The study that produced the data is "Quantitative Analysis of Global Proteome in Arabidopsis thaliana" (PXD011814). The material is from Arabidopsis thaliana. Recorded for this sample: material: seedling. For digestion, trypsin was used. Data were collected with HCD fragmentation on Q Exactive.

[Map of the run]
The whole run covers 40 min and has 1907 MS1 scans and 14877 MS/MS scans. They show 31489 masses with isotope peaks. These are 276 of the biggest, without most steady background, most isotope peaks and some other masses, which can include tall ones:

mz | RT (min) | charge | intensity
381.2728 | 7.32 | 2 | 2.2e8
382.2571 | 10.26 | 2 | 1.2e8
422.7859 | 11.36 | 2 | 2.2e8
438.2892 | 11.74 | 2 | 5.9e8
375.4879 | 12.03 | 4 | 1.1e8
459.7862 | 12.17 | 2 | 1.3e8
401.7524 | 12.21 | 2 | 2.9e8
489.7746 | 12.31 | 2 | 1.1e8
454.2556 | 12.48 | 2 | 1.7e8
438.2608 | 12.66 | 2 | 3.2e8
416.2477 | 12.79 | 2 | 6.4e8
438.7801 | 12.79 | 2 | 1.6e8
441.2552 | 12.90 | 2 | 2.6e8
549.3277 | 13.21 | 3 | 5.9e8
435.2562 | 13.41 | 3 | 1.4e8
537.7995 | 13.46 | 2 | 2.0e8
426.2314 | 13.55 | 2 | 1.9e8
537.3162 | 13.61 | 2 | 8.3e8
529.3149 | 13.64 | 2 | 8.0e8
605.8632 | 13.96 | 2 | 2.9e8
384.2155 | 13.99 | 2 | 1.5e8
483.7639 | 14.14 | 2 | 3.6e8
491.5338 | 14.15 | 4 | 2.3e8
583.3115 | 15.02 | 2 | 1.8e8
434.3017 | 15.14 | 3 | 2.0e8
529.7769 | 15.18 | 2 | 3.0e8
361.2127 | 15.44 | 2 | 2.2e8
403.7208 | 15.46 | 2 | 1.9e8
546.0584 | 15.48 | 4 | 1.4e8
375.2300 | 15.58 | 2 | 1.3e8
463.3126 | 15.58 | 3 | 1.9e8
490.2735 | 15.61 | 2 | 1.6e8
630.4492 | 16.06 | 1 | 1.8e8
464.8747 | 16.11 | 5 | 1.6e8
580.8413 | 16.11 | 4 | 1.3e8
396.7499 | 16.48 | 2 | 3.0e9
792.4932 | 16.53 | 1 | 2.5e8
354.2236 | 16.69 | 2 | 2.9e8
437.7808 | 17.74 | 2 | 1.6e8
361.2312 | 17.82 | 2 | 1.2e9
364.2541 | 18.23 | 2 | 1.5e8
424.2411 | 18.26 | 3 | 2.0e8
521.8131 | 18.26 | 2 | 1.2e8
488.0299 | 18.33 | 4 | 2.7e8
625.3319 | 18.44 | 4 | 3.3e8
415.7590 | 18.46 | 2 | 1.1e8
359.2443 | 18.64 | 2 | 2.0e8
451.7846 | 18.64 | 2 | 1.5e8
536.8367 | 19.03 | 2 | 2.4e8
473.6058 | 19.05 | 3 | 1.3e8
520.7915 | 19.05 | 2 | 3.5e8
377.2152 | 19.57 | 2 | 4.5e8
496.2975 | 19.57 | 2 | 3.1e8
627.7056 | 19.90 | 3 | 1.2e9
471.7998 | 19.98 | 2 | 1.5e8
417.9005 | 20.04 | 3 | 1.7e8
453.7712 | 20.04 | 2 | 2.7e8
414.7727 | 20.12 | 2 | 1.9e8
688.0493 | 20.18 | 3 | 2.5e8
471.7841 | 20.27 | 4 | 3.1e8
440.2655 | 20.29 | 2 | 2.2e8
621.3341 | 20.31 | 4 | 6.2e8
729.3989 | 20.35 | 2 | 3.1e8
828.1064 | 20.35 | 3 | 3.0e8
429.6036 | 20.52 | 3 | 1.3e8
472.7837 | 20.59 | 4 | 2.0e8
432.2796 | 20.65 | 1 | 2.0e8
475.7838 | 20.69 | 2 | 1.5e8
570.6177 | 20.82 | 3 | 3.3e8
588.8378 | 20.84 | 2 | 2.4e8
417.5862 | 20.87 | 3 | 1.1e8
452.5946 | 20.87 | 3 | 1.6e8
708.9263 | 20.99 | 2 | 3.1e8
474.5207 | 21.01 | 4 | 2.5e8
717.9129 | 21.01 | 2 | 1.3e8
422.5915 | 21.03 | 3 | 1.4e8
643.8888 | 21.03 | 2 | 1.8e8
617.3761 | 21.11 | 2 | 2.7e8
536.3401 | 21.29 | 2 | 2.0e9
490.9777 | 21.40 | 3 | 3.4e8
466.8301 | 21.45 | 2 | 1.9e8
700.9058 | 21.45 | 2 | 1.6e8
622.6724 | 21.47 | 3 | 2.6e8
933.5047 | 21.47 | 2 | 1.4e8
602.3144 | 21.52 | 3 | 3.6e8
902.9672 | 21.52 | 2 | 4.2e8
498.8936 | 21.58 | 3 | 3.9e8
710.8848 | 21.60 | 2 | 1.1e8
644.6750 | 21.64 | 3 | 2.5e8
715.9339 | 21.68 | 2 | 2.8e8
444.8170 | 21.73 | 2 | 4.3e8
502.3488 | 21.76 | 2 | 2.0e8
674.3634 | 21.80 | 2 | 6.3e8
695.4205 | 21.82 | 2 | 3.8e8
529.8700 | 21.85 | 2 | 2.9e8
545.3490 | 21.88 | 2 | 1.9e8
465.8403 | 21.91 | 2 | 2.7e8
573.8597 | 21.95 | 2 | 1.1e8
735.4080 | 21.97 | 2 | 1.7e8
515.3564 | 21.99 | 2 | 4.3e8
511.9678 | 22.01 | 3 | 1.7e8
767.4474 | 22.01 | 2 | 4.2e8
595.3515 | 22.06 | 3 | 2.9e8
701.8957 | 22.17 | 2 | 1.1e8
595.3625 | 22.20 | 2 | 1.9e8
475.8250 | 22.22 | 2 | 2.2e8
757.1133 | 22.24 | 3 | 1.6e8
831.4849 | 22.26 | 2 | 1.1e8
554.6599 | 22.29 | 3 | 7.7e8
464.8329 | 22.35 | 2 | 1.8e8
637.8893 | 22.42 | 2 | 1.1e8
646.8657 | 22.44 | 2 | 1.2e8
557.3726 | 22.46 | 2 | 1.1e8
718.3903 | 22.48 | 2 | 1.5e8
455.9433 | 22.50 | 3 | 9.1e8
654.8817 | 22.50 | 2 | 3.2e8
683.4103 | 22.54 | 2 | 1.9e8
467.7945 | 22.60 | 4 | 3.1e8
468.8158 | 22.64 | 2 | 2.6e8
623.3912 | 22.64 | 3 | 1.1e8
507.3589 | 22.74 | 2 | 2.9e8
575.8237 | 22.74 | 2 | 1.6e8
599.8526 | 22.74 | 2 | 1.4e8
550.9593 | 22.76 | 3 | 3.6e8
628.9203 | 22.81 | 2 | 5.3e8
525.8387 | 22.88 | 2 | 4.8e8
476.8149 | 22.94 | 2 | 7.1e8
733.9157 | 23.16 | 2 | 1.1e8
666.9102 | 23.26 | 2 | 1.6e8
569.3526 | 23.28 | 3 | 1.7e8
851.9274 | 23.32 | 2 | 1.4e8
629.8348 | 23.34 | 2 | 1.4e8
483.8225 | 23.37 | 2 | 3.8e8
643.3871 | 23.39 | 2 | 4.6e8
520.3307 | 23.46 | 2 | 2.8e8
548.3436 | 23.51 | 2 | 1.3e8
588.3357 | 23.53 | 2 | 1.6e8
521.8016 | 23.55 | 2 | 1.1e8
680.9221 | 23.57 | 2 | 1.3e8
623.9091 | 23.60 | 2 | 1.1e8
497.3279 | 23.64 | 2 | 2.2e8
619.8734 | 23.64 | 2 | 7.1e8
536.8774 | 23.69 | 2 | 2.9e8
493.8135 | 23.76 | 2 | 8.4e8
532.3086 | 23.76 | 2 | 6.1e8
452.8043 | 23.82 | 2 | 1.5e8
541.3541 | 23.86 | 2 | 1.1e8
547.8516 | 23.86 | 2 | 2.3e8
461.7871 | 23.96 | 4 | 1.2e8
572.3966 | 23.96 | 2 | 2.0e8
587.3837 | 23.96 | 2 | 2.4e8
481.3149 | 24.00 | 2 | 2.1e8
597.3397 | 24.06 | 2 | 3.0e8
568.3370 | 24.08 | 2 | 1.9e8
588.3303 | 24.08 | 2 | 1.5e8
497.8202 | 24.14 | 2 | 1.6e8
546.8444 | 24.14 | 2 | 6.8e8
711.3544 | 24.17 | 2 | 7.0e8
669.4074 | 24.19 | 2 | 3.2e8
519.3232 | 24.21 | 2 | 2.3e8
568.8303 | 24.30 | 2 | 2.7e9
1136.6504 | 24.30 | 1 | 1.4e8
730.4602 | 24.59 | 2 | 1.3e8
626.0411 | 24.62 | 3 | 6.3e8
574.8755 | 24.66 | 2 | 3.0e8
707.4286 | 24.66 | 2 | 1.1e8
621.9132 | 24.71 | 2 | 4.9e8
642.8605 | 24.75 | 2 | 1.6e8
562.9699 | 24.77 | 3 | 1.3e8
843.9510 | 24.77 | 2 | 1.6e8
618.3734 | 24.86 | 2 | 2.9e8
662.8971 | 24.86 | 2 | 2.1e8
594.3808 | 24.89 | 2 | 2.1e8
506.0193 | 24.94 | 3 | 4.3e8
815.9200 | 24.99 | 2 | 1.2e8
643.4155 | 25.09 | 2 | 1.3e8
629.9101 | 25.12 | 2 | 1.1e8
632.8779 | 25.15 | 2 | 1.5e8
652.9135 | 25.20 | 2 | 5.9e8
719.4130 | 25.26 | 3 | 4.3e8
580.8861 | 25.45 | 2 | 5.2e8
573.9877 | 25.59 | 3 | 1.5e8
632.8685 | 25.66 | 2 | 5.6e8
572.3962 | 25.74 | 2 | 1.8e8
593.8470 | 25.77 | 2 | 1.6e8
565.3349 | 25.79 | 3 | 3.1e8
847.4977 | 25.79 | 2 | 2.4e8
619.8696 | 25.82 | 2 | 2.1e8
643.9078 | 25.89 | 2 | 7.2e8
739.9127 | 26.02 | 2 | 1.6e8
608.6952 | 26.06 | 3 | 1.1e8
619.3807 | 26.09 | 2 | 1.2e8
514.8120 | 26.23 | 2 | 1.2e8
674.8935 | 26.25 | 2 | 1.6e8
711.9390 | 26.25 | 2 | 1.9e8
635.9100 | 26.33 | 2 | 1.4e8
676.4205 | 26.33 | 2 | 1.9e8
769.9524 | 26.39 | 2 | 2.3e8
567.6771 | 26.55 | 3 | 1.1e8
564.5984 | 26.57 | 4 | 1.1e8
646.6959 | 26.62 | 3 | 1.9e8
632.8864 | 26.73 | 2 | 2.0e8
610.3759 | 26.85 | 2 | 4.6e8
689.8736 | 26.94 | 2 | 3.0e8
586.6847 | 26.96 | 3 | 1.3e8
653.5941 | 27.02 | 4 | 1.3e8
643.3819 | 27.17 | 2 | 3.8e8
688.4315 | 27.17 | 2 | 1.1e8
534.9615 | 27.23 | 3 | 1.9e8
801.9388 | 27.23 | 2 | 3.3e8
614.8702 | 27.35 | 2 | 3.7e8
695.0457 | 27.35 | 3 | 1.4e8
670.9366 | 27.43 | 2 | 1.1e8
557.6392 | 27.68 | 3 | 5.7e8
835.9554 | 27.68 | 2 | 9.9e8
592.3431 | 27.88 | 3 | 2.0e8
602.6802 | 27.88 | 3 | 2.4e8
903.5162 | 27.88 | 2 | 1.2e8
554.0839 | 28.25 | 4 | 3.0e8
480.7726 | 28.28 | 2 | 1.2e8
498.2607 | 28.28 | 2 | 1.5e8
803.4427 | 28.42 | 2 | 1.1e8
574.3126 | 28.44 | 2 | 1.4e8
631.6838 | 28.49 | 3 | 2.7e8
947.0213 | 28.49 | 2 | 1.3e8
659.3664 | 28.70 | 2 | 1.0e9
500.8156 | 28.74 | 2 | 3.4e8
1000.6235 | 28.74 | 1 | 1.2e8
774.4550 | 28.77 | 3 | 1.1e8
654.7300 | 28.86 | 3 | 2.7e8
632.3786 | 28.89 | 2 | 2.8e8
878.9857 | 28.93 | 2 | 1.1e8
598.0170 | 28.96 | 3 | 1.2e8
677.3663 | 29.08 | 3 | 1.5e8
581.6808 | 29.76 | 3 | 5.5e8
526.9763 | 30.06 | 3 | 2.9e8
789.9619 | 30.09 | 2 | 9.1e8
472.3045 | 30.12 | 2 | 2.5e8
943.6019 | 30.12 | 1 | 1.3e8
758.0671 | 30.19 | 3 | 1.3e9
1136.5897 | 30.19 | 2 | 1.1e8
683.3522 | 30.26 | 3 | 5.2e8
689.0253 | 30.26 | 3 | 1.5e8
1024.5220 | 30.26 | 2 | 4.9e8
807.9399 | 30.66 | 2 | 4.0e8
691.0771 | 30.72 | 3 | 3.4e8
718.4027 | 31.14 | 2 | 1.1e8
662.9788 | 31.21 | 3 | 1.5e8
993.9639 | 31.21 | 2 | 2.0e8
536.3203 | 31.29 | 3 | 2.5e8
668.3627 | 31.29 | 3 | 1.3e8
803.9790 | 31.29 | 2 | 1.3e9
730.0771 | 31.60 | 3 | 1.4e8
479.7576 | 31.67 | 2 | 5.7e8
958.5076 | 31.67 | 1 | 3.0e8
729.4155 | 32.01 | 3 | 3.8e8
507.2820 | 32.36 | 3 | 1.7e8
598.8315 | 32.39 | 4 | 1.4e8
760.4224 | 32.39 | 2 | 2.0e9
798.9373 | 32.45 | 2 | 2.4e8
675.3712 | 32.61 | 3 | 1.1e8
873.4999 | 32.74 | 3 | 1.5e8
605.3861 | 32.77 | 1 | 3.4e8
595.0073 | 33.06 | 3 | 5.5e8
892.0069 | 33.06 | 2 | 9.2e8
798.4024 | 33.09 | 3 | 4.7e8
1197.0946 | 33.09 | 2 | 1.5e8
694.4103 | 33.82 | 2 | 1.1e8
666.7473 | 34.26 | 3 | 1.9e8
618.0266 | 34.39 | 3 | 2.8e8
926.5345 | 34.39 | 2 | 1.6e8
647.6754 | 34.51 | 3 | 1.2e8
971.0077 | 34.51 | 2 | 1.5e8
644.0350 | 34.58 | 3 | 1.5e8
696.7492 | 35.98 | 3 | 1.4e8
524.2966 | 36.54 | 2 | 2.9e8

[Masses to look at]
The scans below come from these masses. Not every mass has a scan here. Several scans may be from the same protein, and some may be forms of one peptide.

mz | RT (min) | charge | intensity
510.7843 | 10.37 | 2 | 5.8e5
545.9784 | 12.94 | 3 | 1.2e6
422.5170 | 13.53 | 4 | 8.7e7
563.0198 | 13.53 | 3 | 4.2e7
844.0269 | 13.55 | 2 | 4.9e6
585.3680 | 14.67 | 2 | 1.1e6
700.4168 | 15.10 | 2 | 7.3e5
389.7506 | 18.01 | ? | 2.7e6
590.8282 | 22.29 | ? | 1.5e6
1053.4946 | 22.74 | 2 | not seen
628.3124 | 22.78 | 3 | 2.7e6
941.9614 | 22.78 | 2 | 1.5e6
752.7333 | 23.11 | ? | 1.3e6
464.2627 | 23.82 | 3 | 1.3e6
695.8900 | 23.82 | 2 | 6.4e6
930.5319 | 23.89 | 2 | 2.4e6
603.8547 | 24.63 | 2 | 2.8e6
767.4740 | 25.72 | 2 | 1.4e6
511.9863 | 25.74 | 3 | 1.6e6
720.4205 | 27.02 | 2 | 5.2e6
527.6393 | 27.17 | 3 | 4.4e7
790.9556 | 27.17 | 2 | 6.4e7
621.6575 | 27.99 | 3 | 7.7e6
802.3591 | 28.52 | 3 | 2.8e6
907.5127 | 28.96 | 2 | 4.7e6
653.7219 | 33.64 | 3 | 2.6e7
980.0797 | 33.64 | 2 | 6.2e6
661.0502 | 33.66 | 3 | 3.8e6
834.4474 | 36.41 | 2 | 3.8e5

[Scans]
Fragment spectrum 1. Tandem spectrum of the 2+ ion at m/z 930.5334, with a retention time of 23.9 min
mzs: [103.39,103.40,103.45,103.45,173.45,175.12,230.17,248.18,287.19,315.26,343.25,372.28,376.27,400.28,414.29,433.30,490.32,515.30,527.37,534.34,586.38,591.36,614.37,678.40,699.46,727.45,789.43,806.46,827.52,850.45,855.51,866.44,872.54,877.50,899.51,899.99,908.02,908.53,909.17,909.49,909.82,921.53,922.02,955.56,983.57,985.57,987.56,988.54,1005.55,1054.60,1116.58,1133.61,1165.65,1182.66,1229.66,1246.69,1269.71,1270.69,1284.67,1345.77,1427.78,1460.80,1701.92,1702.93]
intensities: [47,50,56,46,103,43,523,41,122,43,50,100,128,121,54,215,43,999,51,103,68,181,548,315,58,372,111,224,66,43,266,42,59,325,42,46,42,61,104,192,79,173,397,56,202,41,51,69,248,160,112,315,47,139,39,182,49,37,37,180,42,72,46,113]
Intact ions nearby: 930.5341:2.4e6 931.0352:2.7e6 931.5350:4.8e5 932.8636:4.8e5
Proposed peptides: {"[TMT6plex]-GLDVIQQAQSGTGK[TMT6plex]": "confident, 99%"}
Fragment ions:
ion	m/z
b3	515.30
b4	614.37
cleaved tag	230.17
prec-NH3^2	922.02
b5	727.45
y7	877.50
y5	678.40
y9	1133.61
b6	855.51
y8	1005.55
y6	806.46
y2	433.30
b7	983.57
y10	1246.69
y4	591.36
y11	1345.77
prec-H2O^2	921.53
b8	1054.60
b9	1182.66
y1	376.27
b1	287.19
b2	400.28
y9-NH3	1116.58
y6-NH3	789.43
y3	534.34
a2	372.28
y12	1460.80
a4	586.38
a6	827.52
a5	699.46
b10	1269.71
b9-NH3	1165.65
b12	1427.78
y10-NH3	1229.66

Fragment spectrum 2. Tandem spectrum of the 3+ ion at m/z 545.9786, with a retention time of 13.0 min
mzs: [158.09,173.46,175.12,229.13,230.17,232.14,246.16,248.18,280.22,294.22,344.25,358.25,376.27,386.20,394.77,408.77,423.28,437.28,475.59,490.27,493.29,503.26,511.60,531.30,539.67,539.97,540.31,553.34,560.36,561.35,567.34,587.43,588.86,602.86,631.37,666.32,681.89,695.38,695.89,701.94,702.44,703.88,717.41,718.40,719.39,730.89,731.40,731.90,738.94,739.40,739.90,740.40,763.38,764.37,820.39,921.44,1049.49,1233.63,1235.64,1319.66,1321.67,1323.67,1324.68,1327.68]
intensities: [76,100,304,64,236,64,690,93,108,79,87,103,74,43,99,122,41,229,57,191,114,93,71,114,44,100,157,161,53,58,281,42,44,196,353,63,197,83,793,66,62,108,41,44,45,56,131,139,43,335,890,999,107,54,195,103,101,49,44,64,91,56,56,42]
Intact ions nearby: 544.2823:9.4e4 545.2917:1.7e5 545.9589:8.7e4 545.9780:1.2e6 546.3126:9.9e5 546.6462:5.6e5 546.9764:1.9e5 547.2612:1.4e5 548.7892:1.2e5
Proposed peptides: {"[TMT6plex]-K[TMT6plex]QTGPYAGEAR": "confident, 99%"}
Fragment ions:
ion	m/z
b9^2	695.89
y2	246.16
b8^2	631.37
y1	175.12
b6^2	567.34
cleaved tag	230.17
b4^2	437.28
b7^2	602.86
y8	820.39
prec-NH3^3	540.31
b3^2	408.77
y7	763.38
y9	921.44
b2^2	358.25
prec-H2O^3	539.97
y5	503.26
b1^2	294.22
y1-NH3	158.09
y2-NH3	229.13
y6	666.32
b1	587.43

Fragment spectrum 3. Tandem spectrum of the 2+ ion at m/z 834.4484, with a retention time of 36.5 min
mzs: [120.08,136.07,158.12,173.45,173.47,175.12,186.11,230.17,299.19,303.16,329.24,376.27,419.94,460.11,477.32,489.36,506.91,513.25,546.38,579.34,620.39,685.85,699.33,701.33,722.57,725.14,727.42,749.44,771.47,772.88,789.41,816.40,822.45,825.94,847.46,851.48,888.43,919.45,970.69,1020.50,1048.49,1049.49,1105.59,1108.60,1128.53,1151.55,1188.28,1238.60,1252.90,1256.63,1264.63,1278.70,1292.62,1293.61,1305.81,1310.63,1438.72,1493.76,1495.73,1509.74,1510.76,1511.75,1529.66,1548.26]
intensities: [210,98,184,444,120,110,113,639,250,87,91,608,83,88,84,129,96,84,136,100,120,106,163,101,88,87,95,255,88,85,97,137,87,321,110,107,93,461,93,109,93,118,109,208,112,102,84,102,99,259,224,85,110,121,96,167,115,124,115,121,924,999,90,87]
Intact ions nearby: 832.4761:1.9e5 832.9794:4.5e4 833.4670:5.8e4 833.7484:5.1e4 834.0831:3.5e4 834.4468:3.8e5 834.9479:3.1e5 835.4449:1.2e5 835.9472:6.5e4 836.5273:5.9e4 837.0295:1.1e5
Proposed peptides: unassigned

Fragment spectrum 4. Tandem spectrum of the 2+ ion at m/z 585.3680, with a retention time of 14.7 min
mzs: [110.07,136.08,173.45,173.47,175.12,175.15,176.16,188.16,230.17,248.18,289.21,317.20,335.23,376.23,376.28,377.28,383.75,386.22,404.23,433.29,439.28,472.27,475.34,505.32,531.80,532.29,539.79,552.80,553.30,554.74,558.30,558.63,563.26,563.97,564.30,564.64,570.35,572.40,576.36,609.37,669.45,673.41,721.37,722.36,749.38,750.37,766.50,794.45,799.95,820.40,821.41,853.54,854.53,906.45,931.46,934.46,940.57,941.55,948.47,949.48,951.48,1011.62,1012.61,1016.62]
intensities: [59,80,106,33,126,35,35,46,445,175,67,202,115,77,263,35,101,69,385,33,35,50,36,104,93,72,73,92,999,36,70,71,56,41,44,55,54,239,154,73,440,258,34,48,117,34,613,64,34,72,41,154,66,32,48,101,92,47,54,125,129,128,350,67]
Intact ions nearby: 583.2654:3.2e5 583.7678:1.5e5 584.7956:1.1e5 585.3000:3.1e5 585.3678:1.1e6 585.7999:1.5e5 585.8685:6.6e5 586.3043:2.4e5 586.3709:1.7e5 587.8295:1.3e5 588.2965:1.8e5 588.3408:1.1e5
Proposed peptides: {"[TMT6plex]-SSPPPVK[TMT6plex]": "confident, 99%"}
Fragment ions:
ion	m/z
y5	766.50
cleaved tag	230.17
y4	669.45
b2	404.23
y1	376.28
y3	572.40
b1	317.20
prec-H2O^2	576.36
y6	853.54
y4^2	335.23
y5^2	383.75
a2	376.23
b2-H2O	386.22
a1	289.21
b6	794.45
y2	475.34

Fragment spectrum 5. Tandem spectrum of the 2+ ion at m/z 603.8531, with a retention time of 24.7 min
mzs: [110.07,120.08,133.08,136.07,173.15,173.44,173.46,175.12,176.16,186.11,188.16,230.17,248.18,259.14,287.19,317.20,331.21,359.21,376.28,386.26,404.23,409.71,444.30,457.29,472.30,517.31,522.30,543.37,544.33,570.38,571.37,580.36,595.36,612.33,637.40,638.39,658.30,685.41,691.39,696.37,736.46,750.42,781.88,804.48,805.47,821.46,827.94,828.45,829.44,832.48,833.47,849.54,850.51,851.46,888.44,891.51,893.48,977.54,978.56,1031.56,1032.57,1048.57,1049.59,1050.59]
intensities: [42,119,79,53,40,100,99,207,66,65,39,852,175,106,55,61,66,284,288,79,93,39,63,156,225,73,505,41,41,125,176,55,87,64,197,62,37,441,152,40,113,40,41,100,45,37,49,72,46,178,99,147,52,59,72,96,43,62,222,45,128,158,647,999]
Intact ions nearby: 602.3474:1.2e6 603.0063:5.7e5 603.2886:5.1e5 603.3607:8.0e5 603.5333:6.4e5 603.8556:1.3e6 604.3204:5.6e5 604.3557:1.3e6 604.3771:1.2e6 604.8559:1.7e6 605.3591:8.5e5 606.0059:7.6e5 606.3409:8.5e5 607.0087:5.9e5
Proposed peptides: {"[TMT6plex]-GVAIN[Deamidated]FVTR": "confident, 99%"}
Fragment ions:
ion	m/z
cleaved tag	230.17
y4	522.30
b5	685.41
y1	175.12
b6	832.48
b3	457.29
b8	1032.57
b4	570.38
imm(F)	120.08
y2-NH3	259.14
a6	804.48
b2	386.26
b1	287.19
y6	750.42
y7	821.46

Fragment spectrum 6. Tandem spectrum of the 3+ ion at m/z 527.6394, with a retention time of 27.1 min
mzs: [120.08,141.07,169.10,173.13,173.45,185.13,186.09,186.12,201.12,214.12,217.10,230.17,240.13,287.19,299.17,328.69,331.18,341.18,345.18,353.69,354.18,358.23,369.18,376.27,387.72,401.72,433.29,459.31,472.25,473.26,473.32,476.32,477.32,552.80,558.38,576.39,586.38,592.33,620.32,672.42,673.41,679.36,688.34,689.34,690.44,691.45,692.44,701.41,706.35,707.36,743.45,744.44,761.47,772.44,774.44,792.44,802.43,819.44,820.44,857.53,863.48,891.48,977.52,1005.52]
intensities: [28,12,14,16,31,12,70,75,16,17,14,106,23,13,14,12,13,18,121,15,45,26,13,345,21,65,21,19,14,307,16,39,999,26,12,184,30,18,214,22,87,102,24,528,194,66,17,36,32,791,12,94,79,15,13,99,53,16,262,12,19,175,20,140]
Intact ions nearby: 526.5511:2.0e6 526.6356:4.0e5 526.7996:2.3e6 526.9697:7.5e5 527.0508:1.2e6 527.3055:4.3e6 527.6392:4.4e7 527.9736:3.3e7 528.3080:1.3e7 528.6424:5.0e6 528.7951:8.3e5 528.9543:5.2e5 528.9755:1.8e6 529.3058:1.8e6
Proposed peptides: {"[TMT6plex]-GADFSLANVTK[TMT6plex]": "confident, 99%"}
Fragment ions:
ion	m/z
y2	477.32
b5	707.36
b5-H2O	689.34
y1	376.27
b3	473.26
b6	820.44
b4	620.32
y4	690.44
y3	576.39
b7	891.48
b8	1005.52
cleaved tag	230.17
a5	679.36
a6	792.44
y5-NH3	744.44
y4-NH3	673.41
y5	761.47
int(NV-CO)	186.12
int(AN)	186.09
b6-H2O	802.43
imm(F)	120.08
b2	358.23
y4-H2O	672.42
a8	977.52
y2-H2O	459.31
a7	863.48
a4	592.33
int(NV)	214.12
int(SL)	201.12
int(SL-CO)	173.13
int(LAN)	299.17
b1	287.19
y6-NH3	857.53
int(LA)	185.13
y3-H2O	558.38

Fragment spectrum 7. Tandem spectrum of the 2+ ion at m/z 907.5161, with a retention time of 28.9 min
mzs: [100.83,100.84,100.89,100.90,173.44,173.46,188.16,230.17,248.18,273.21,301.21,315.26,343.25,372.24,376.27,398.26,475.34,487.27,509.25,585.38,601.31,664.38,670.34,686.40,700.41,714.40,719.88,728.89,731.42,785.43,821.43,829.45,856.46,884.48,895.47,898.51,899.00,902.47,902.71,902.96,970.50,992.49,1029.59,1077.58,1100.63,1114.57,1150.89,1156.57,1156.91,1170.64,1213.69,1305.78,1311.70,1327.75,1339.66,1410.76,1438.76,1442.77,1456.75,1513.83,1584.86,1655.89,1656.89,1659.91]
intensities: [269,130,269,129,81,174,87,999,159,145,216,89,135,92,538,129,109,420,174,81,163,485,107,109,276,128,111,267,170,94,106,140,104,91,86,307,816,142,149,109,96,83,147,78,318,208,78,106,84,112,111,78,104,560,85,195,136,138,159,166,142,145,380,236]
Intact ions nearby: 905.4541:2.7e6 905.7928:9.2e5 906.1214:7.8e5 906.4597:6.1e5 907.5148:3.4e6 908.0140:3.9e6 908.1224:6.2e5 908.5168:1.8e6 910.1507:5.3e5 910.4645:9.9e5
Proposed peptides: no peptide assigned

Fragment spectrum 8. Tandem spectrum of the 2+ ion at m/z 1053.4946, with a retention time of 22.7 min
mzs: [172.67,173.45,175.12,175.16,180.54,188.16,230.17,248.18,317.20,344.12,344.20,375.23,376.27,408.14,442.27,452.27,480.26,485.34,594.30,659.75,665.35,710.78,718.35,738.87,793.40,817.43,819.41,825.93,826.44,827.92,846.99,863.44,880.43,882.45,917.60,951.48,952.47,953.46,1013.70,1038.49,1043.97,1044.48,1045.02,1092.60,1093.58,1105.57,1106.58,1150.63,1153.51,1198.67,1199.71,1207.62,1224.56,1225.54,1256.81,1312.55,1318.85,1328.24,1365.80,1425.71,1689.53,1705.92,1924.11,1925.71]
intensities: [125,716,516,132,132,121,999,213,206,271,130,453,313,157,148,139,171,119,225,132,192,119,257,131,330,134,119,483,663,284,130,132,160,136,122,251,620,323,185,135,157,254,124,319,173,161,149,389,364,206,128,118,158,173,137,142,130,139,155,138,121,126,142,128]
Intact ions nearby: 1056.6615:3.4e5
Proposed peptides: {"[TMT6plex]-SYNAQSASDAYPMDISR via the M+1 peak": "confident, 99%"}
Fragment ions:
ion	m/z
cleaved tag	230.17
y8	952.47
y1	175.12
y3	375.23
b9	1153.51
b5	793.40
int(PMD)	344.12
y6	718.35
prec-NH3^2	1044.48
b7	951.48
b3	594.30
b1	317.20
b4	665.35
y11	1225.54
b2	480.26
b6	880.43
b10	1224.56
prec-H2O^2	1043.97
y12	1312.55
a2	452.27
b8	1038.49

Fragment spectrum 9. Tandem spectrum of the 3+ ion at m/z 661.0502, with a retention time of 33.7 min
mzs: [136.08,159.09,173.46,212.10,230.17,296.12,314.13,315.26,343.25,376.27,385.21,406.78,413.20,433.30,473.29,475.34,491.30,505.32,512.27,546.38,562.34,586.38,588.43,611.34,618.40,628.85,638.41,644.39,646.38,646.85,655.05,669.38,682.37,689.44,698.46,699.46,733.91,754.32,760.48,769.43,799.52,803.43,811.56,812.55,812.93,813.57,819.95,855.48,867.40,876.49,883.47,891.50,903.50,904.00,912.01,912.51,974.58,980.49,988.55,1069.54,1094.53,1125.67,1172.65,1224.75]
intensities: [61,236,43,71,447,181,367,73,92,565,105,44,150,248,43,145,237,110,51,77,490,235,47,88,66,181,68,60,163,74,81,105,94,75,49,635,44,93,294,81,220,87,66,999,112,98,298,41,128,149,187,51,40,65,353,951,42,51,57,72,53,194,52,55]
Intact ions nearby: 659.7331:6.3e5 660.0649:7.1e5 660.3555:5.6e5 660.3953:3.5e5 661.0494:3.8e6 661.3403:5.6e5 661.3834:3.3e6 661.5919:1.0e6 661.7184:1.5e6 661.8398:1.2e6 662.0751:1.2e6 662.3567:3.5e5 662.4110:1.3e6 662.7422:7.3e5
Proposed peptides: no peptide assigned

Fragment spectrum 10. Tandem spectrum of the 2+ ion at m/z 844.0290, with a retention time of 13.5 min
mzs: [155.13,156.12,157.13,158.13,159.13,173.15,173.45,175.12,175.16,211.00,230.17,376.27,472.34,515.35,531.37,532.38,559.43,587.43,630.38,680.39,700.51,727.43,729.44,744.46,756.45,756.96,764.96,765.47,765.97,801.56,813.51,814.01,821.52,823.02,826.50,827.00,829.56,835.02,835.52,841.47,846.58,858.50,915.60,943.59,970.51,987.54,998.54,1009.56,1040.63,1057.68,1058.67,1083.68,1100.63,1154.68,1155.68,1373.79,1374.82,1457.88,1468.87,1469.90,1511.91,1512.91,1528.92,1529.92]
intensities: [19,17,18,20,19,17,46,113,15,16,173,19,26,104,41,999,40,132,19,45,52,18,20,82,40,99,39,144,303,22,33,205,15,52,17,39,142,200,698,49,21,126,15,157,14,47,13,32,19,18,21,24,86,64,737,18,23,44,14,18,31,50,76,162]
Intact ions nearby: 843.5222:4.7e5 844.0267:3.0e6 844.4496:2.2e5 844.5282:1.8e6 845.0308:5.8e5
Proposed peptides: {"[TMT6plex]-K[TMT6plex]LENPDK[TMT6plex]R": "fairly confident, 95%"}
Fragment ions:
ion	m/z
y2	532.38
b6	1155.68
prec-NH3^2	835.52
prec-H2O^2	835.02
cleaved tag	230.17
b4	943.59
b3	829.56
b1	587.43
y5	858.50
y1	175.12
y2-NH3	515.35
b7^2	756.96
y7	1100.63
y4	744.46
b2	700.51
y5-NH3	841.47
y6	987.54
a1	559.43
a3	801.56
y3-NH3	630.38
y4-NH3	727.43
a4	915.60
y6-NH3	970.51

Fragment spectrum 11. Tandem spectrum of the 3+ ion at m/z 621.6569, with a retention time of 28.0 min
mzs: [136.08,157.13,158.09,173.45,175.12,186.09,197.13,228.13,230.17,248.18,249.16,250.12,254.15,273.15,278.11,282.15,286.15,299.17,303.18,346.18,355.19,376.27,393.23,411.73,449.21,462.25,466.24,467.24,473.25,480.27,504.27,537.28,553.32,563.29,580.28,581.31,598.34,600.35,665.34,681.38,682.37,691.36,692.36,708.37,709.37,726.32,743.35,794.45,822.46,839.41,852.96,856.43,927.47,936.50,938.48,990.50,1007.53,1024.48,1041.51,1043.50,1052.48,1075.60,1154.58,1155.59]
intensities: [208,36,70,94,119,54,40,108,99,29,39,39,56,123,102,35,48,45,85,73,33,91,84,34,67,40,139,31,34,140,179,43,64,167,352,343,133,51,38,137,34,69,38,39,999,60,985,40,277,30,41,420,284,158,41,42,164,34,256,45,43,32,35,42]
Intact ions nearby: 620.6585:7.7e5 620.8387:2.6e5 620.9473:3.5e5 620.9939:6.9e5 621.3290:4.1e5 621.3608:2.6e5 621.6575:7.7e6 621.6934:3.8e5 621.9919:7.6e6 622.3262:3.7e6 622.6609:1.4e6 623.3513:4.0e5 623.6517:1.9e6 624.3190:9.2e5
Proposed peptides: {"[TMT6plex]-YSTQLNALYNYGAR": "confident, 99%"}
Fragment ions:
ion	m/z
b4	709.37
y6	743.35
y7	856.43
y5	580.28
b3	581.31
y8	927.47
b5	822.46
y9	1041.51
imm(Y)	136.08
b7	1007.53
b6	936.50
b2	480.27
y4	466.24
a4	681.38
y1	175.12
int(LN)	228.13
int(YN)	278.11
cleaved tag	230.17
y3	303.18
b1	393.23
y1-NH3	158.09
b4-H2O	691.36
y4-NH3	449.21
a3	553.32
y6-NH3	726.32
int(NA)	186.09
y3-NH3	286.15
int(LNA)	299.17
b7-NH3	990.50
int(YN-CO)	250.12
y12^2	692.36
y9-NH3	1024.48
y7-NH3	839.41

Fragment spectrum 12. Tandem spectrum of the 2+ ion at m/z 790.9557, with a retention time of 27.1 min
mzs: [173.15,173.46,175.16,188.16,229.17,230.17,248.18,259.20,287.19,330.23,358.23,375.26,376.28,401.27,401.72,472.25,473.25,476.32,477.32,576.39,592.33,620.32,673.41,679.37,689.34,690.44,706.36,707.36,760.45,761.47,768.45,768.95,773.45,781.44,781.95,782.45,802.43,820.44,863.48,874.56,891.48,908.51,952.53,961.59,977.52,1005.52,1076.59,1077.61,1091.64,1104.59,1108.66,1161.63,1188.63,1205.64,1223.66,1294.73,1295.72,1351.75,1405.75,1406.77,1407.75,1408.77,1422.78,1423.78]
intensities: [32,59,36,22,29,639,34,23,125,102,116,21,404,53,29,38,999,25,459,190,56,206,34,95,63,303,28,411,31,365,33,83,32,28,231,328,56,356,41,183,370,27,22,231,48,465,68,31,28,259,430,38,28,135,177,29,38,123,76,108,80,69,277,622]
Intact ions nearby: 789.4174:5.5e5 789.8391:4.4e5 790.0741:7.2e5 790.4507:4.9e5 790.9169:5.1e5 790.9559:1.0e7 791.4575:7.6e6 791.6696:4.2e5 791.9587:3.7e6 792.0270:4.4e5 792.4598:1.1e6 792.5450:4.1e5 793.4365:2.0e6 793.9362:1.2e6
Same neutral mass as scan 6, at another charge and at about the same time. The peaks in common include that scan's b6, b7, b8, y1, y2, y3, y4 and y5.
Proposed peptides: {"[TMT6plex]-GADFSLANVTK[TMT6plex]": "confident, 99%"}
Fragment ions:
ion	m/z
b3	473.25
cleaved tag	230.17
b8	1005.52
y2	477.32
y8	1108.66
b5	707.36
y1	376.28
b7	891.48
y5	761.47
b6	820.44
prec-NH3^2	782.45
y4	690.44
b9	1104.59
prec-H2O^2	781.95
y7	961.59
b4	620.32
y3	576.39
y6	874.56
b10	1205.64
b1	287.19
b2	358.23
a2	330.23
a5	679.37
a9	1076.59
a4	592.33
b6-H2O	802.43
a8	977.52
a7	863.48
y10 13C	1295.72
y4-NH3	673.41
y10	1294.73
a1	259.20

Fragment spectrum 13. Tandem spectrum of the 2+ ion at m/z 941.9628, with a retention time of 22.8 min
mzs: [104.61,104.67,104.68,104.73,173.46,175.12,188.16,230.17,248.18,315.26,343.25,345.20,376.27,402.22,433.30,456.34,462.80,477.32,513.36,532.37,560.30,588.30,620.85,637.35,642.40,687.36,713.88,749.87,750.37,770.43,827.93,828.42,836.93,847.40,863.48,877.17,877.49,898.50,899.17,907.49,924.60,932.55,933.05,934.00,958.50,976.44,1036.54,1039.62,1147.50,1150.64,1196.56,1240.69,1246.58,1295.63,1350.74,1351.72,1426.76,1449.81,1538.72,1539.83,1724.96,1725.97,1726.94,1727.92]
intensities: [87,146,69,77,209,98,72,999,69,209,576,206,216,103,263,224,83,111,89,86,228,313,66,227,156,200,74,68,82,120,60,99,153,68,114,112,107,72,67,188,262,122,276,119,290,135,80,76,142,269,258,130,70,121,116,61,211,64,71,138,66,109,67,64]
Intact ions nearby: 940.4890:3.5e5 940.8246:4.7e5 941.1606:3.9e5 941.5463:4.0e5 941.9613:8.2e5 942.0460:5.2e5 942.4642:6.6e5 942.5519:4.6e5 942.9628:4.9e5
Proposed peptides: {"[TMT6plex]-DGWVC[Carbamidomethyl]EGNVC[Carbamidomethyl]TK[TMT6plex]": "confident, 99%"}
Fragment ions:
ion	m/z
cleaved tag	230.17
b3	588.30
y8	1196.56
a3	560.30
y3	637.35
y1	376.27
b1	345.20
b4	687.36
y6	907.49
b8	1147.50
b6	976.44
y9	1295.63
y2	477.32
b2	402.22
y7	1036.54
y11	1538.72
b9	1246.58
b5	847.40

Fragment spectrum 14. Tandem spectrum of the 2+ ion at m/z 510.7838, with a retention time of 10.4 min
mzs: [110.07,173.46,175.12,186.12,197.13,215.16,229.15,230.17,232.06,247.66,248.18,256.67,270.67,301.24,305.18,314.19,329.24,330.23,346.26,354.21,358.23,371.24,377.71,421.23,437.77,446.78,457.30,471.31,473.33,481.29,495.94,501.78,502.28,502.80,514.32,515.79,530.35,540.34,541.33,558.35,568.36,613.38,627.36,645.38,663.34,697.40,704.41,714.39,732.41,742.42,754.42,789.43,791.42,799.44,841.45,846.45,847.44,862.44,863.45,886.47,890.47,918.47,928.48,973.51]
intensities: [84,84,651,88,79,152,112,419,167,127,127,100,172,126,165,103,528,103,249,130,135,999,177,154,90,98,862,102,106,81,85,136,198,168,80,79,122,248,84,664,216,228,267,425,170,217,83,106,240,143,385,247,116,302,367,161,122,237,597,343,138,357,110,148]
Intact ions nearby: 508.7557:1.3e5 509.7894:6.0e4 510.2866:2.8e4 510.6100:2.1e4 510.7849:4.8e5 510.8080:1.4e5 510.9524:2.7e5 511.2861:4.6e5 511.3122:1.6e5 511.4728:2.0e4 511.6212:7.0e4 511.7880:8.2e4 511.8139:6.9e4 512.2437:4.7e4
Proposed peptides: {"[TMT6plex]-QLSSSNR": "confident, 98%"}
Fragment ions:
ion	m/z
b3	558.35
y1	175.12
b4	645.38
cleaved tag	230.17
b4-H2O	627.36
b3-H2O	540.34
b5	732.41
prec-NH3^2	502.28
y6	663.34
b6	846.45
prec-H2O^2	501.78
b1	358.23
a3	530.35
b5-H2O	714.39
a1	330.23
b2	471.31
b3-NH3	541.33
a5	704.41

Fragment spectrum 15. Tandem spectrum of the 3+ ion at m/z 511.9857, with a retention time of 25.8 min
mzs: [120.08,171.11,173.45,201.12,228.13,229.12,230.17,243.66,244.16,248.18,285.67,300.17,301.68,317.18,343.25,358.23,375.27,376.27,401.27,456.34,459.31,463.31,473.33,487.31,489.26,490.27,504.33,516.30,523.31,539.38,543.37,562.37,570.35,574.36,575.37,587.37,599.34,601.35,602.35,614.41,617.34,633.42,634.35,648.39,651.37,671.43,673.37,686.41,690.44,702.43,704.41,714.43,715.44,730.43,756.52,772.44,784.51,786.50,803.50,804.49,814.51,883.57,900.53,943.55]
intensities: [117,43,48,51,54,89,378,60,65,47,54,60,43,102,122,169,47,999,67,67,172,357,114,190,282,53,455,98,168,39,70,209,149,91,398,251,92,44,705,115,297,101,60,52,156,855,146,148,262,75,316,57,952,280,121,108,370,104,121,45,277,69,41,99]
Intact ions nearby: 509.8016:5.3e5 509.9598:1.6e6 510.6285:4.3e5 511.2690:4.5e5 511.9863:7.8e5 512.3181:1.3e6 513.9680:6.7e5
Proposed peptides: {"[TMT6plex]-LISAGIVQM[Oxidation]K[TMT6plex]": "confident, 99%"}
Fragment ions:
ion	m/z
y1	376.27
b5	671.43
cleaved tag	230.17
b6	784.51
y3-CH4SO	587.37
y2-CH4SO	459.31
y2	523.31
y3	651.37
b1	343.25
b4	614.41
b3	543.37
b7	883.57
b2	456.34
y3-NH3	634.35

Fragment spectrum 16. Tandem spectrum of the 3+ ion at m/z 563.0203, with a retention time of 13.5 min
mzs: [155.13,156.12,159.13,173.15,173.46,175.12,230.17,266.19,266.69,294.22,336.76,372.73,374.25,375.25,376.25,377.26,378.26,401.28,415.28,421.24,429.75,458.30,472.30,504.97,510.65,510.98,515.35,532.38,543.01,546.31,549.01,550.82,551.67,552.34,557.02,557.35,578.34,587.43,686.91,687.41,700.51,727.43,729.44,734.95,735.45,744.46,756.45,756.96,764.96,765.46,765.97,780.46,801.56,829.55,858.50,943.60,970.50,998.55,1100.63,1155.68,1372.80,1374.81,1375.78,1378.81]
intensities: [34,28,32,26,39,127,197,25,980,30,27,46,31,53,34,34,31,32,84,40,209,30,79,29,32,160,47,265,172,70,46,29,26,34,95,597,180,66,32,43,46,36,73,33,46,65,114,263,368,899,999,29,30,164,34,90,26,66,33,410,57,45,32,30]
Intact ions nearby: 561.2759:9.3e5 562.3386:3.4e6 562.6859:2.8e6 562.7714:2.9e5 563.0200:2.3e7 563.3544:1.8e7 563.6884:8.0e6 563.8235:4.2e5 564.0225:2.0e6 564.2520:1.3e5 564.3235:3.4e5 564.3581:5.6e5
Same neutral mass as scan 10, at another charge and at about the same time. Recurring here: scan 10's b3, b4, b6, y1, y2, y4, y5 and y7.
Proposed peptides: {"[TMT6plex]-K[TMT6plex]LENPDK[TMT6plex]R": "confident, 99%"}
Fragment ions:
ion	m/z
y2^2	266.69
prec-NH3^3	557.35
b6	1155.68
y2	532.38
y5^2	429.75
cleaved tag	230.17
b6^2	578.34
b3	829.55
y1	175.12
prec-H2O^3	557.02
b4	943.60
b3^2	415.28
b4^2	472.30
b1	587.43
y4	744.46
y2-NH3	515.35
y4^2	372.73
b2	700.51
y5-NH3^2	421.24
y4-NH3	727.43
y5	858.50
y7	1100.63
b1^2	294.22
a3	801.56
y7^2	550.82

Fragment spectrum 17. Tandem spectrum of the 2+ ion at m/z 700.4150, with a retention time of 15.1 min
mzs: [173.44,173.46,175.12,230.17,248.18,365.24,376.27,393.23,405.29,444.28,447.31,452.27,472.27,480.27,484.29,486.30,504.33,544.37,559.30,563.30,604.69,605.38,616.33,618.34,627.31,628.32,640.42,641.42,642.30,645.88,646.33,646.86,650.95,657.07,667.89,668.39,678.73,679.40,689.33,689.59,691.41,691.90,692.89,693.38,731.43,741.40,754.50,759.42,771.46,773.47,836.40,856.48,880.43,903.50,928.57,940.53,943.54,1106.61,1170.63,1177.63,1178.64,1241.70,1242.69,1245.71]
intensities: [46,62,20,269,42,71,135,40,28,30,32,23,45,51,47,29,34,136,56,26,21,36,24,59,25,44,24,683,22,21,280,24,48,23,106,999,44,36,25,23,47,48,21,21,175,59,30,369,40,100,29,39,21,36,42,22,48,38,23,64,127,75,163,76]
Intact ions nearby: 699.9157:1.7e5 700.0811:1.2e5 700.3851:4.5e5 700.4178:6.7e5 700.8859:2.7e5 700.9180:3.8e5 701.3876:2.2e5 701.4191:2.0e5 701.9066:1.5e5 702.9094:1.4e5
Proposed peptides: {"[TMT6plex]-GGQSSIPPAK[TMT6plex]": "confident, 99%"}
Fragment ions:
ion	m/z
y4	641.42
b6	759.42
b5	646.33
cleaved tag	230.17
a6	731.43
y3	544.37
y1	376.27
b6-H2O	741.40
a5	618.34
b4	559.30
prec-NH3^2	691.90
prec-H2O^2	691.41
b3	472.27
b5-H2O	628.32
y7	928.57
y2	447.31
a3	444.28
y5	754.50

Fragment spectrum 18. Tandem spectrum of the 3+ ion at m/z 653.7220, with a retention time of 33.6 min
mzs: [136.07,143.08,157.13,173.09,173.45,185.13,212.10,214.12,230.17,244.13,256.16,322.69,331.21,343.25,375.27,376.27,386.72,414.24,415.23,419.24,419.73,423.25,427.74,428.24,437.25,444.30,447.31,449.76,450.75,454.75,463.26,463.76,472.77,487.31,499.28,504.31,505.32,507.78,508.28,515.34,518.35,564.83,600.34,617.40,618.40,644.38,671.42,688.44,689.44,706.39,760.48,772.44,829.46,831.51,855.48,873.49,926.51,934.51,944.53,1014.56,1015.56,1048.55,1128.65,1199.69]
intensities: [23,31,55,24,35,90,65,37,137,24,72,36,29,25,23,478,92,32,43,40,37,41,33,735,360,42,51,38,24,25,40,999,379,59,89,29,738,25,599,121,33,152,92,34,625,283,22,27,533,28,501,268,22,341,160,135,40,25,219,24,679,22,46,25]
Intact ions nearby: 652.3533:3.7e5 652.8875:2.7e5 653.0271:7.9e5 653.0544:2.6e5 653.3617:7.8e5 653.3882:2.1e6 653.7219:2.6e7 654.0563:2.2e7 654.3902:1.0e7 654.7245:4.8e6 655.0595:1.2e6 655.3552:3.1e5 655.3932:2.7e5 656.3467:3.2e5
Proposed peptides: {"[TMT6plex]-LTAEQTAALAAALEK[TMT6plex]": "confident, 99%"}
Fragment ions:
ion	m/z
y2	505.32
b8	1015.56
y3	618.40
y4	689.44
y5	760.48
y1	376.27
y6	831.51
b4	644.38
b5	772.44
b7	944.53
b6-H2O	855.48
cleaved tag	230.17
b6	873.49
b3	515.34
int(AL)	185.13
int(AAL)	256.16
y2-H2O	487.31
int(AL-CO)	157.13
b9	1128.65
b2	444.30
b7-H2O	926.51
int(AAA)	214.12
int(AA)	143.08
b1	343.25
b10	1199.69
int(TA)	173.09
int(TAA)	244.13
y4-H2O	671.42

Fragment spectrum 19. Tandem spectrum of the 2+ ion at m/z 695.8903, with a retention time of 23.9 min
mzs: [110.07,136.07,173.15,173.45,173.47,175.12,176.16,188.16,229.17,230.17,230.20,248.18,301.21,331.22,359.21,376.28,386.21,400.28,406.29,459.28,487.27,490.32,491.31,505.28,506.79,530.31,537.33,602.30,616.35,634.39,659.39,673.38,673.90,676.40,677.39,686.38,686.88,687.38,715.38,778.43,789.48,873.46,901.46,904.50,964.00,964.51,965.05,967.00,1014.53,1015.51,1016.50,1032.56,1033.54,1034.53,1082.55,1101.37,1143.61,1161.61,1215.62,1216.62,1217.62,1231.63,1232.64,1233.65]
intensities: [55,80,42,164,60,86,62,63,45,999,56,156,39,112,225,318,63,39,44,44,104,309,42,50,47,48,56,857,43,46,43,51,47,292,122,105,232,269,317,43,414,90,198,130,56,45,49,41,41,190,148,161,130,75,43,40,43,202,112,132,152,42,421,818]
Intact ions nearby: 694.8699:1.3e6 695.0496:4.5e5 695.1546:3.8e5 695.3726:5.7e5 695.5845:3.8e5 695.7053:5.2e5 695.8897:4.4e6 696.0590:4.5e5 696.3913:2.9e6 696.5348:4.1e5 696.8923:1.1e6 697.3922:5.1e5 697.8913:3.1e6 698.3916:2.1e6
Proposed peptides: {"[TMT6plex]-EQDLWNK[TMT6plex]": "confident, 99%"}
Fragment ions:
ion	m/z
cleaved tag	230.17
b3	602.30
y4	789.48
y1	376.28
b4	715.38
y2	490.32
y3	676.40
prec-NH3^2	687.38
prec-H2O^2	686.88
b1	359.21
b5	901.46
b6	1015.51
y6	1032.56
y5	904.50
a1	331.22
b2	487.27
a5	873.46
a2	459.28

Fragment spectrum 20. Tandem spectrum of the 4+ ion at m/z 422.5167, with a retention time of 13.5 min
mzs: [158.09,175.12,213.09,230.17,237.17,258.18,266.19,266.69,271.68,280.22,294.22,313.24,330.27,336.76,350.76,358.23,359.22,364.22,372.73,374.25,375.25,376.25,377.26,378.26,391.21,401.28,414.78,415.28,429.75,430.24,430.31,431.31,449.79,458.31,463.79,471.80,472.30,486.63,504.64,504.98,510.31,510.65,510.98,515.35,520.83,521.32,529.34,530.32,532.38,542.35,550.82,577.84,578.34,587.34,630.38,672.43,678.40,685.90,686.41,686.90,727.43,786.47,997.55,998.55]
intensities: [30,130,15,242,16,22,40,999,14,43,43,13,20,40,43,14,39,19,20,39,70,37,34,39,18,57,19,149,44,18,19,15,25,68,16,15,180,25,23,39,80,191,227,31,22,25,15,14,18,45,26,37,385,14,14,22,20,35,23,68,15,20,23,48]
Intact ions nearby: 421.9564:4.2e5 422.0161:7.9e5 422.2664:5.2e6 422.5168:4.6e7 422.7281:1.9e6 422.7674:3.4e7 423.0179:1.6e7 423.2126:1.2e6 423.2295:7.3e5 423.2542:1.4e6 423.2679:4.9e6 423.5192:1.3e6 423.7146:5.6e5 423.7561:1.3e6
Same neutral mass as scan 16, at another charge and at about the same time. Recurring here: scan 16's b4^2, b6^2, y1, y2, y2^2, y4^2, y5^2 and y7^2.
Proposed peptides: {"[TMT6plex]-K[TMT6plex]LENPDK[TMT6plex]R": "confident, 99%"}
Fragment ions:
ion	m/z
y2^2	266.69
b6^2	578.34
cleaved tag	230.17
b4^2	472.30
b3^2	415.28
y1	175.12
y5^2	429.75
b1^2	294.22
b2^2	350.76
y2-NH3	515.35
y1-NH3	158.09
y7^2	550.82
b5^2	520.83
y2-NH3^2	258.18
y4^2	372.73
y4-NH3^2	364.22
y2	532.38
b4-NH3^2	463.79
int(PD)	213.09
y4-NH3	727.43
y3-NH3	630.38

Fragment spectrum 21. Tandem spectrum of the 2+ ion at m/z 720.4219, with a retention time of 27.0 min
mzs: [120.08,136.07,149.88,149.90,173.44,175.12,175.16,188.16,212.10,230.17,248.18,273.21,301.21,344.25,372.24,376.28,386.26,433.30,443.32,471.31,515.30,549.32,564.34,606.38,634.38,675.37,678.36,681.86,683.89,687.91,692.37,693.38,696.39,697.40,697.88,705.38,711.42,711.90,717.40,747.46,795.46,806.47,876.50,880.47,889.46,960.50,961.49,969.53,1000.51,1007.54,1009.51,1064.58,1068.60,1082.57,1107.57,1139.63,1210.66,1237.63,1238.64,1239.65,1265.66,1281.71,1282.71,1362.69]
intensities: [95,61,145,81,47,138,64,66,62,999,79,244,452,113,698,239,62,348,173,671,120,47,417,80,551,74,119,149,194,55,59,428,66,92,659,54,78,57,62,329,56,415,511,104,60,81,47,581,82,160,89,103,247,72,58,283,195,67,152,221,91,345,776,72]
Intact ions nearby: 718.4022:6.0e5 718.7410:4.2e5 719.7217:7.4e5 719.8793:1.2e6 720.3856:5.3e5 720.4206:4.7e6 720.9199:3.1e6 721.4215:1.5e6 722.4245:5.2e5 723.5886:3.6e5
Proposed peptides: {"[TMT6plex]-AAVYLEMGK[TMT6plex]": "confident, 99%"}
Fragment ions:
ion	m/z
cleaved tag	230.17
b2	372.24
b3	471.31
y6	969.53
b4	634.38
b6	876.50
b1	301.21
y4	693.38
y3	564.34
y5	806.47
y2	433.30
b5	747.46
y8	1139.63
y7	1068.60
a1	273.21
y1	376.28
a3	443.32
b7	1007.54
a2	344.25
a4	606.38
prec-H2O^2	711.42
y4-H2O	675.37
imm(Y)	136.07
prec-NH3^2	711.90

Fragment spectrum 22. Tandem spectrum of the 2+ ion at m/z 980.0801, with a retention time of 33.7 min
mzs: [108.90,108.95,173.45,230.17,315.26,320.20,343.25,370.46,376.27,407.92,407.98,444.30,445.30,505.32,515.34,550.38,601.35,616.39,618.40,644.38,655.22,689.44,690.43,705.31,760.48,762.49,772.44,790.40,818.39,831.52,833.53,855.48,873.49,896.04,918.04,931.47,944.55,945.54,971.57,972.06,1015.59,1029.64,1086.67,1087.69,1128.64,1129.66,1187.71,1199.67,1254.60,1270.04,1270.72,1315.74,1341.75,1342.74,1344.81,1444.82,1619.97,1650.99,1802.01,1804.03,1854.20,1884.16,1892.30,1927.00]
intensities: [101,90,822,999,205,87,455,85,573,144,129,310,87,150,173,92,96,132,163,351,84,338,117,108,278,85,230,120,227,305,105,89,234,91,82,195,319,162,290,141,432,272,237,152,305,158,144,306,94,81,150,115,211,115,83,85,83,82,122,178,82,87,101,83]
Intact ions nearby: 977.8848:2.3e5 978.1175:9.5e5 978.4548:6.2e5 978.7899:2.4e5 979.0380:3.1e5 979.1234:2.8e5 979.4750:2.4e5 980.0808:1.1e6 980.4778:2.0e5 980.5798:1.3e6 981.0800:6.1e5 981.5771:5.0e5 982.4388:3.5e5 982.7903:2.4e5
The same neutral mass as scan 18, in a different charge state and at about the same time. Shared peaks include scan 18's b9, b10, y1, y2, y3, y4, y5 and y6.
Proposed peptides: {"[TMT6plex]-LTAEQTAALAAALEK[TMT6plex]": "confident, 99%"}
Fragment ions:
ion	m/z
cleaved tag	230.17
y1	376.27
b1	343.25
b4	644.38
y4	689.44
b2	444.30
b10	1199.67
y6	831.52
b9	1128.64
prec-NH3^2	971.57
y5	760.48
y9	1086.67
b6	873.49
b5	772.44
b12	1341.75
a1	315.26
b3	515.34
y3	618.40
y2	505.32
b11	1270.72
y10	1187.71
a4	616.39
b6-H2O	855.48
y12	1444.82

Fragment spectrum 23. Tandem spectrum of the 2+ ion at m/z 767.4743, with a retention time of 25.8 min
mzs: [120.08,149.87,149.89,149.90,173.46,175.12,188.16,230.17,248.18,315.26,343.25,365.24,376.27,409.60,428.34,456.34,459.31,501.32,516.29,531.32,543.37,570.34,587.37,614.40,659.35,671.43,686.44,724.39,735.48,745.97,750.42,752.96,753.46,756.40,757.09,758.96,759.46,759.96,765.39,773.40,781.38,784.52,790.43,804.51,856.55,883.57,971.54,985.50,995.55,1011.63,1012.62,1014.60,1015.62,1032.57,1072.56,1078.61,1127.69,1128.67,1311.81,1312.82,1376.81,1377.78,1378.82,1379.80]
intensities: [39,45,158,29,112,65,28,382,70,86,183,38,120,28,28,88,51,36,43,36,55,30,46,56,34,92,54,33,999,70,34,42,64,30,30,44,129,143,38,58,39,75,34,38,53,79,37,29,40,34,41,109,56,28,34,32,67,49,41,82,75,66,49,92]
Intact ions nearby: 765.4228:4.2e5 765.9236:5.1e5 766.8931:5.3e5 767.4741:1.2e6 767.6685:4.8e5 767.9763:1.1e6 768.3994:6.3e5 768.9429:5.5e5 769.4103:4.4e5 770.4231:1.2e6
Same neutral mass as scan 15, at another charge and at about the same time. The peaks in common include that scan's b1, b2, b3, b4, b5, b6, b7 and y1.
Proposed peptides: {"[TMT6plex]-LISAGIVQM[Oxidation]K[TMT6plex]": "confident, 99%"}
Fragment ions:
ion	m/z
prec-CH4SO^2	735.48
cleaved tag	230.17
b1	343.25
y1	376.27
b5	671.43
b2	456.34
a1	315.26
b7	883.57
b6	784.52
y9-CH4SO	1127.69
b4	614.40
b3	543.37
y4-CH4SO	686.44
y6-CH4SO	856.55
y2-CH4SO	459.31
y3-CH4SO	587.37
prec-NH3^2	758.96
b8	1011.63
y8	1078.61
a2	428.34

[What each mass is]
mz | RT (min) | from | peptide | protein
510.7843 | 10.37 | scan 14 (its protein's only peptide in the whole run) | [TMT6plex]-QLSSSNR | Xaa-Pro dipeptidase (A0A7G2F8D6) (rests on one peptide)
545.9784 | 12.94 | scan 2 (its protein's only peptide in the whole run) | [TMT6plex]-K[TMT6plex]QTGPYAGEAR | THAL (rests on one peptide)
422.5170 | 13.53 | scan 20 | [TMT6plex]-K[TMT6plex]LENPDK[TMT6plex]R | MPPbeta
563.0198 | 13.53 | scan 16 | [TMT6plex]-K[TMT6plex]LENPDK[TMT6plex]R | MPPbeta
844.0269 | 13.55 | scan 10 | [TMT6plex]-K[TMT6plex]LENPDK[TMT6plex]R | MPPbeta
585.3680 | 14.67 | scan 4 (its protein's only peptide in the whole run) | [TMT6plex]-SSPPPVK[TMT6plex] | RPL7A (rests on one peptide)
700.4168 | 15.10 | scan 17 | [TMT6plex]-GGQSSIPPAK[TMT6plex] | UGT89C1
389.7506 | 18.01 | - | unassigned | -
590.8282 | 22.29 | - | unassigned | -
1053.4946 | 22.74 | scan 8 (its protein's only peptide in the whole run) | [TMT6plex]-SYNAQSASDAYPMDISR via the M+1 peak | At1g29670 (rests on one peptide)
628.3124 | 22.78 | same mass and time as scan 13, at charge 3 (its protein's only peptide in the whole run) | [TMT6plex]-DGWVC[Carbamidomethyl]EGNVC[Carbamidomethyl]TK[TMT6plex] | At1g60420 (rests on one peptide)
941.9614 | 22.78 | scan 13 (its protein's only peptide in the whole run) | [TMT6plex]-DGWVC[Carbamidomethyl]EGNVC[Carbamidomethyl]TK[TMT6plex] | At1g60420 (rests on one peptide)
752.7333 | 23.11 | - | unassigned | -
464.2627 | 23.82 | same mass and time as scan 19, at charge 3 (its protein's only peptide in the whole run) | [TMT6plex]-EQDLWNK[TMT6plex] | GSTU25 (rests on one peptide)
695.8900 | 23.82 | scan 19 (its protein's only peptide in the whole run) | [TMT6plex]-EQDLWNK[TMT6plex] | GSTU25 (rests on one peptide)
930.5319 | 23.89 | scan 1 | [TMT6plex]-GLDVIQQAQSGTGK[TMT6plex] | EIF4A1 (or a close relative)
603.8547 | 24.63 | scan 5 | [TMT6plex]-GVAIN[Deamidated]FVTR | EIF4A1
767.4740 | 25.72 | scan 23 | [TMT6plex]-LISAGIVQM[Oxidation]K[TMT6plex] | HOP1
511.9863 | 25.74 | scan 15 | [TMT6plex]-LISAGIVQM[Oxidation]K[TMT6plex] | HOP1
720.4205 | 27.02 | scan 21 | [TMT6plex]-AAVYLEMGK[TMT6plex] | HOP1 (or a close relative)
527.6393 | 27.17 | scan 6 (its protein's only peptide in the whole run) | [TMT6plex]-GADFSLANVTK[TMT6plex] | At2g44920 (rests on one peptide)
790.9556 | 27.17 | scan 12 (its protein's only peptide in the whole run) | [TMT6plex]-GADFSLANVTK[TMT6plex] | At2g44920 (rests on one peptide)
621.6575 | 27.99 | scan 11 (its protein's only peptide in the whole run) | [TMT6plex]-YSTQLNALYNYGAR | At1g29670 (rests on one peptide)
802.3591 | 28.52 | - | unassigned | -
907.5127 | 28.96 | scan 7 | unassigned | -
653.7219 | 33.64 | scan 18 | [TMT6plex]-LTAEQTAALAAALEK[TMT6plex] | UGT89C1
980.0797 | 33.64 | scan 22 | [TMT6plex]-LTAEQTAALAAALEK[TMT6plex] | UGT89C1
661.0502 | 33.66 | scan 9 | unassigned | -
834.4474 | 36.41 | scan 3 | unassigned | -

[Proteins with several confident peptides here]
- Scans 1 and 5: 2 peptides of Eukaryotic initiation factor 4A-1 (EIF4A1, P41376). These scans cover residues 76-89 and 376-384 of its 412 residues. 1 of the peptides could also come from a close relative.
- Scans 8 and 11: 2 peptides of GDSL esterase/lipase At1g29670 (At1g29670, Q9C7N4). These scans cover residues 200-213 and 343-359 of its 363 residues.
- Scans 15, 21 and 23: 2 peptides of Hsp70-Hsp90 organizing protein 1 (HOP1, Q9LNB6). These scans cover residues 285-293 and 563-572 of its 572 residues. 1 of the peptides could also come from a close relative.
- Scans 17, 18 and 22: 2 peptides of Flavonol 7-O-rhamnosyltransferase (UGT89C1, Q9LNE6). These scans cover residues 220-229 and 254-268 of its 435 residues.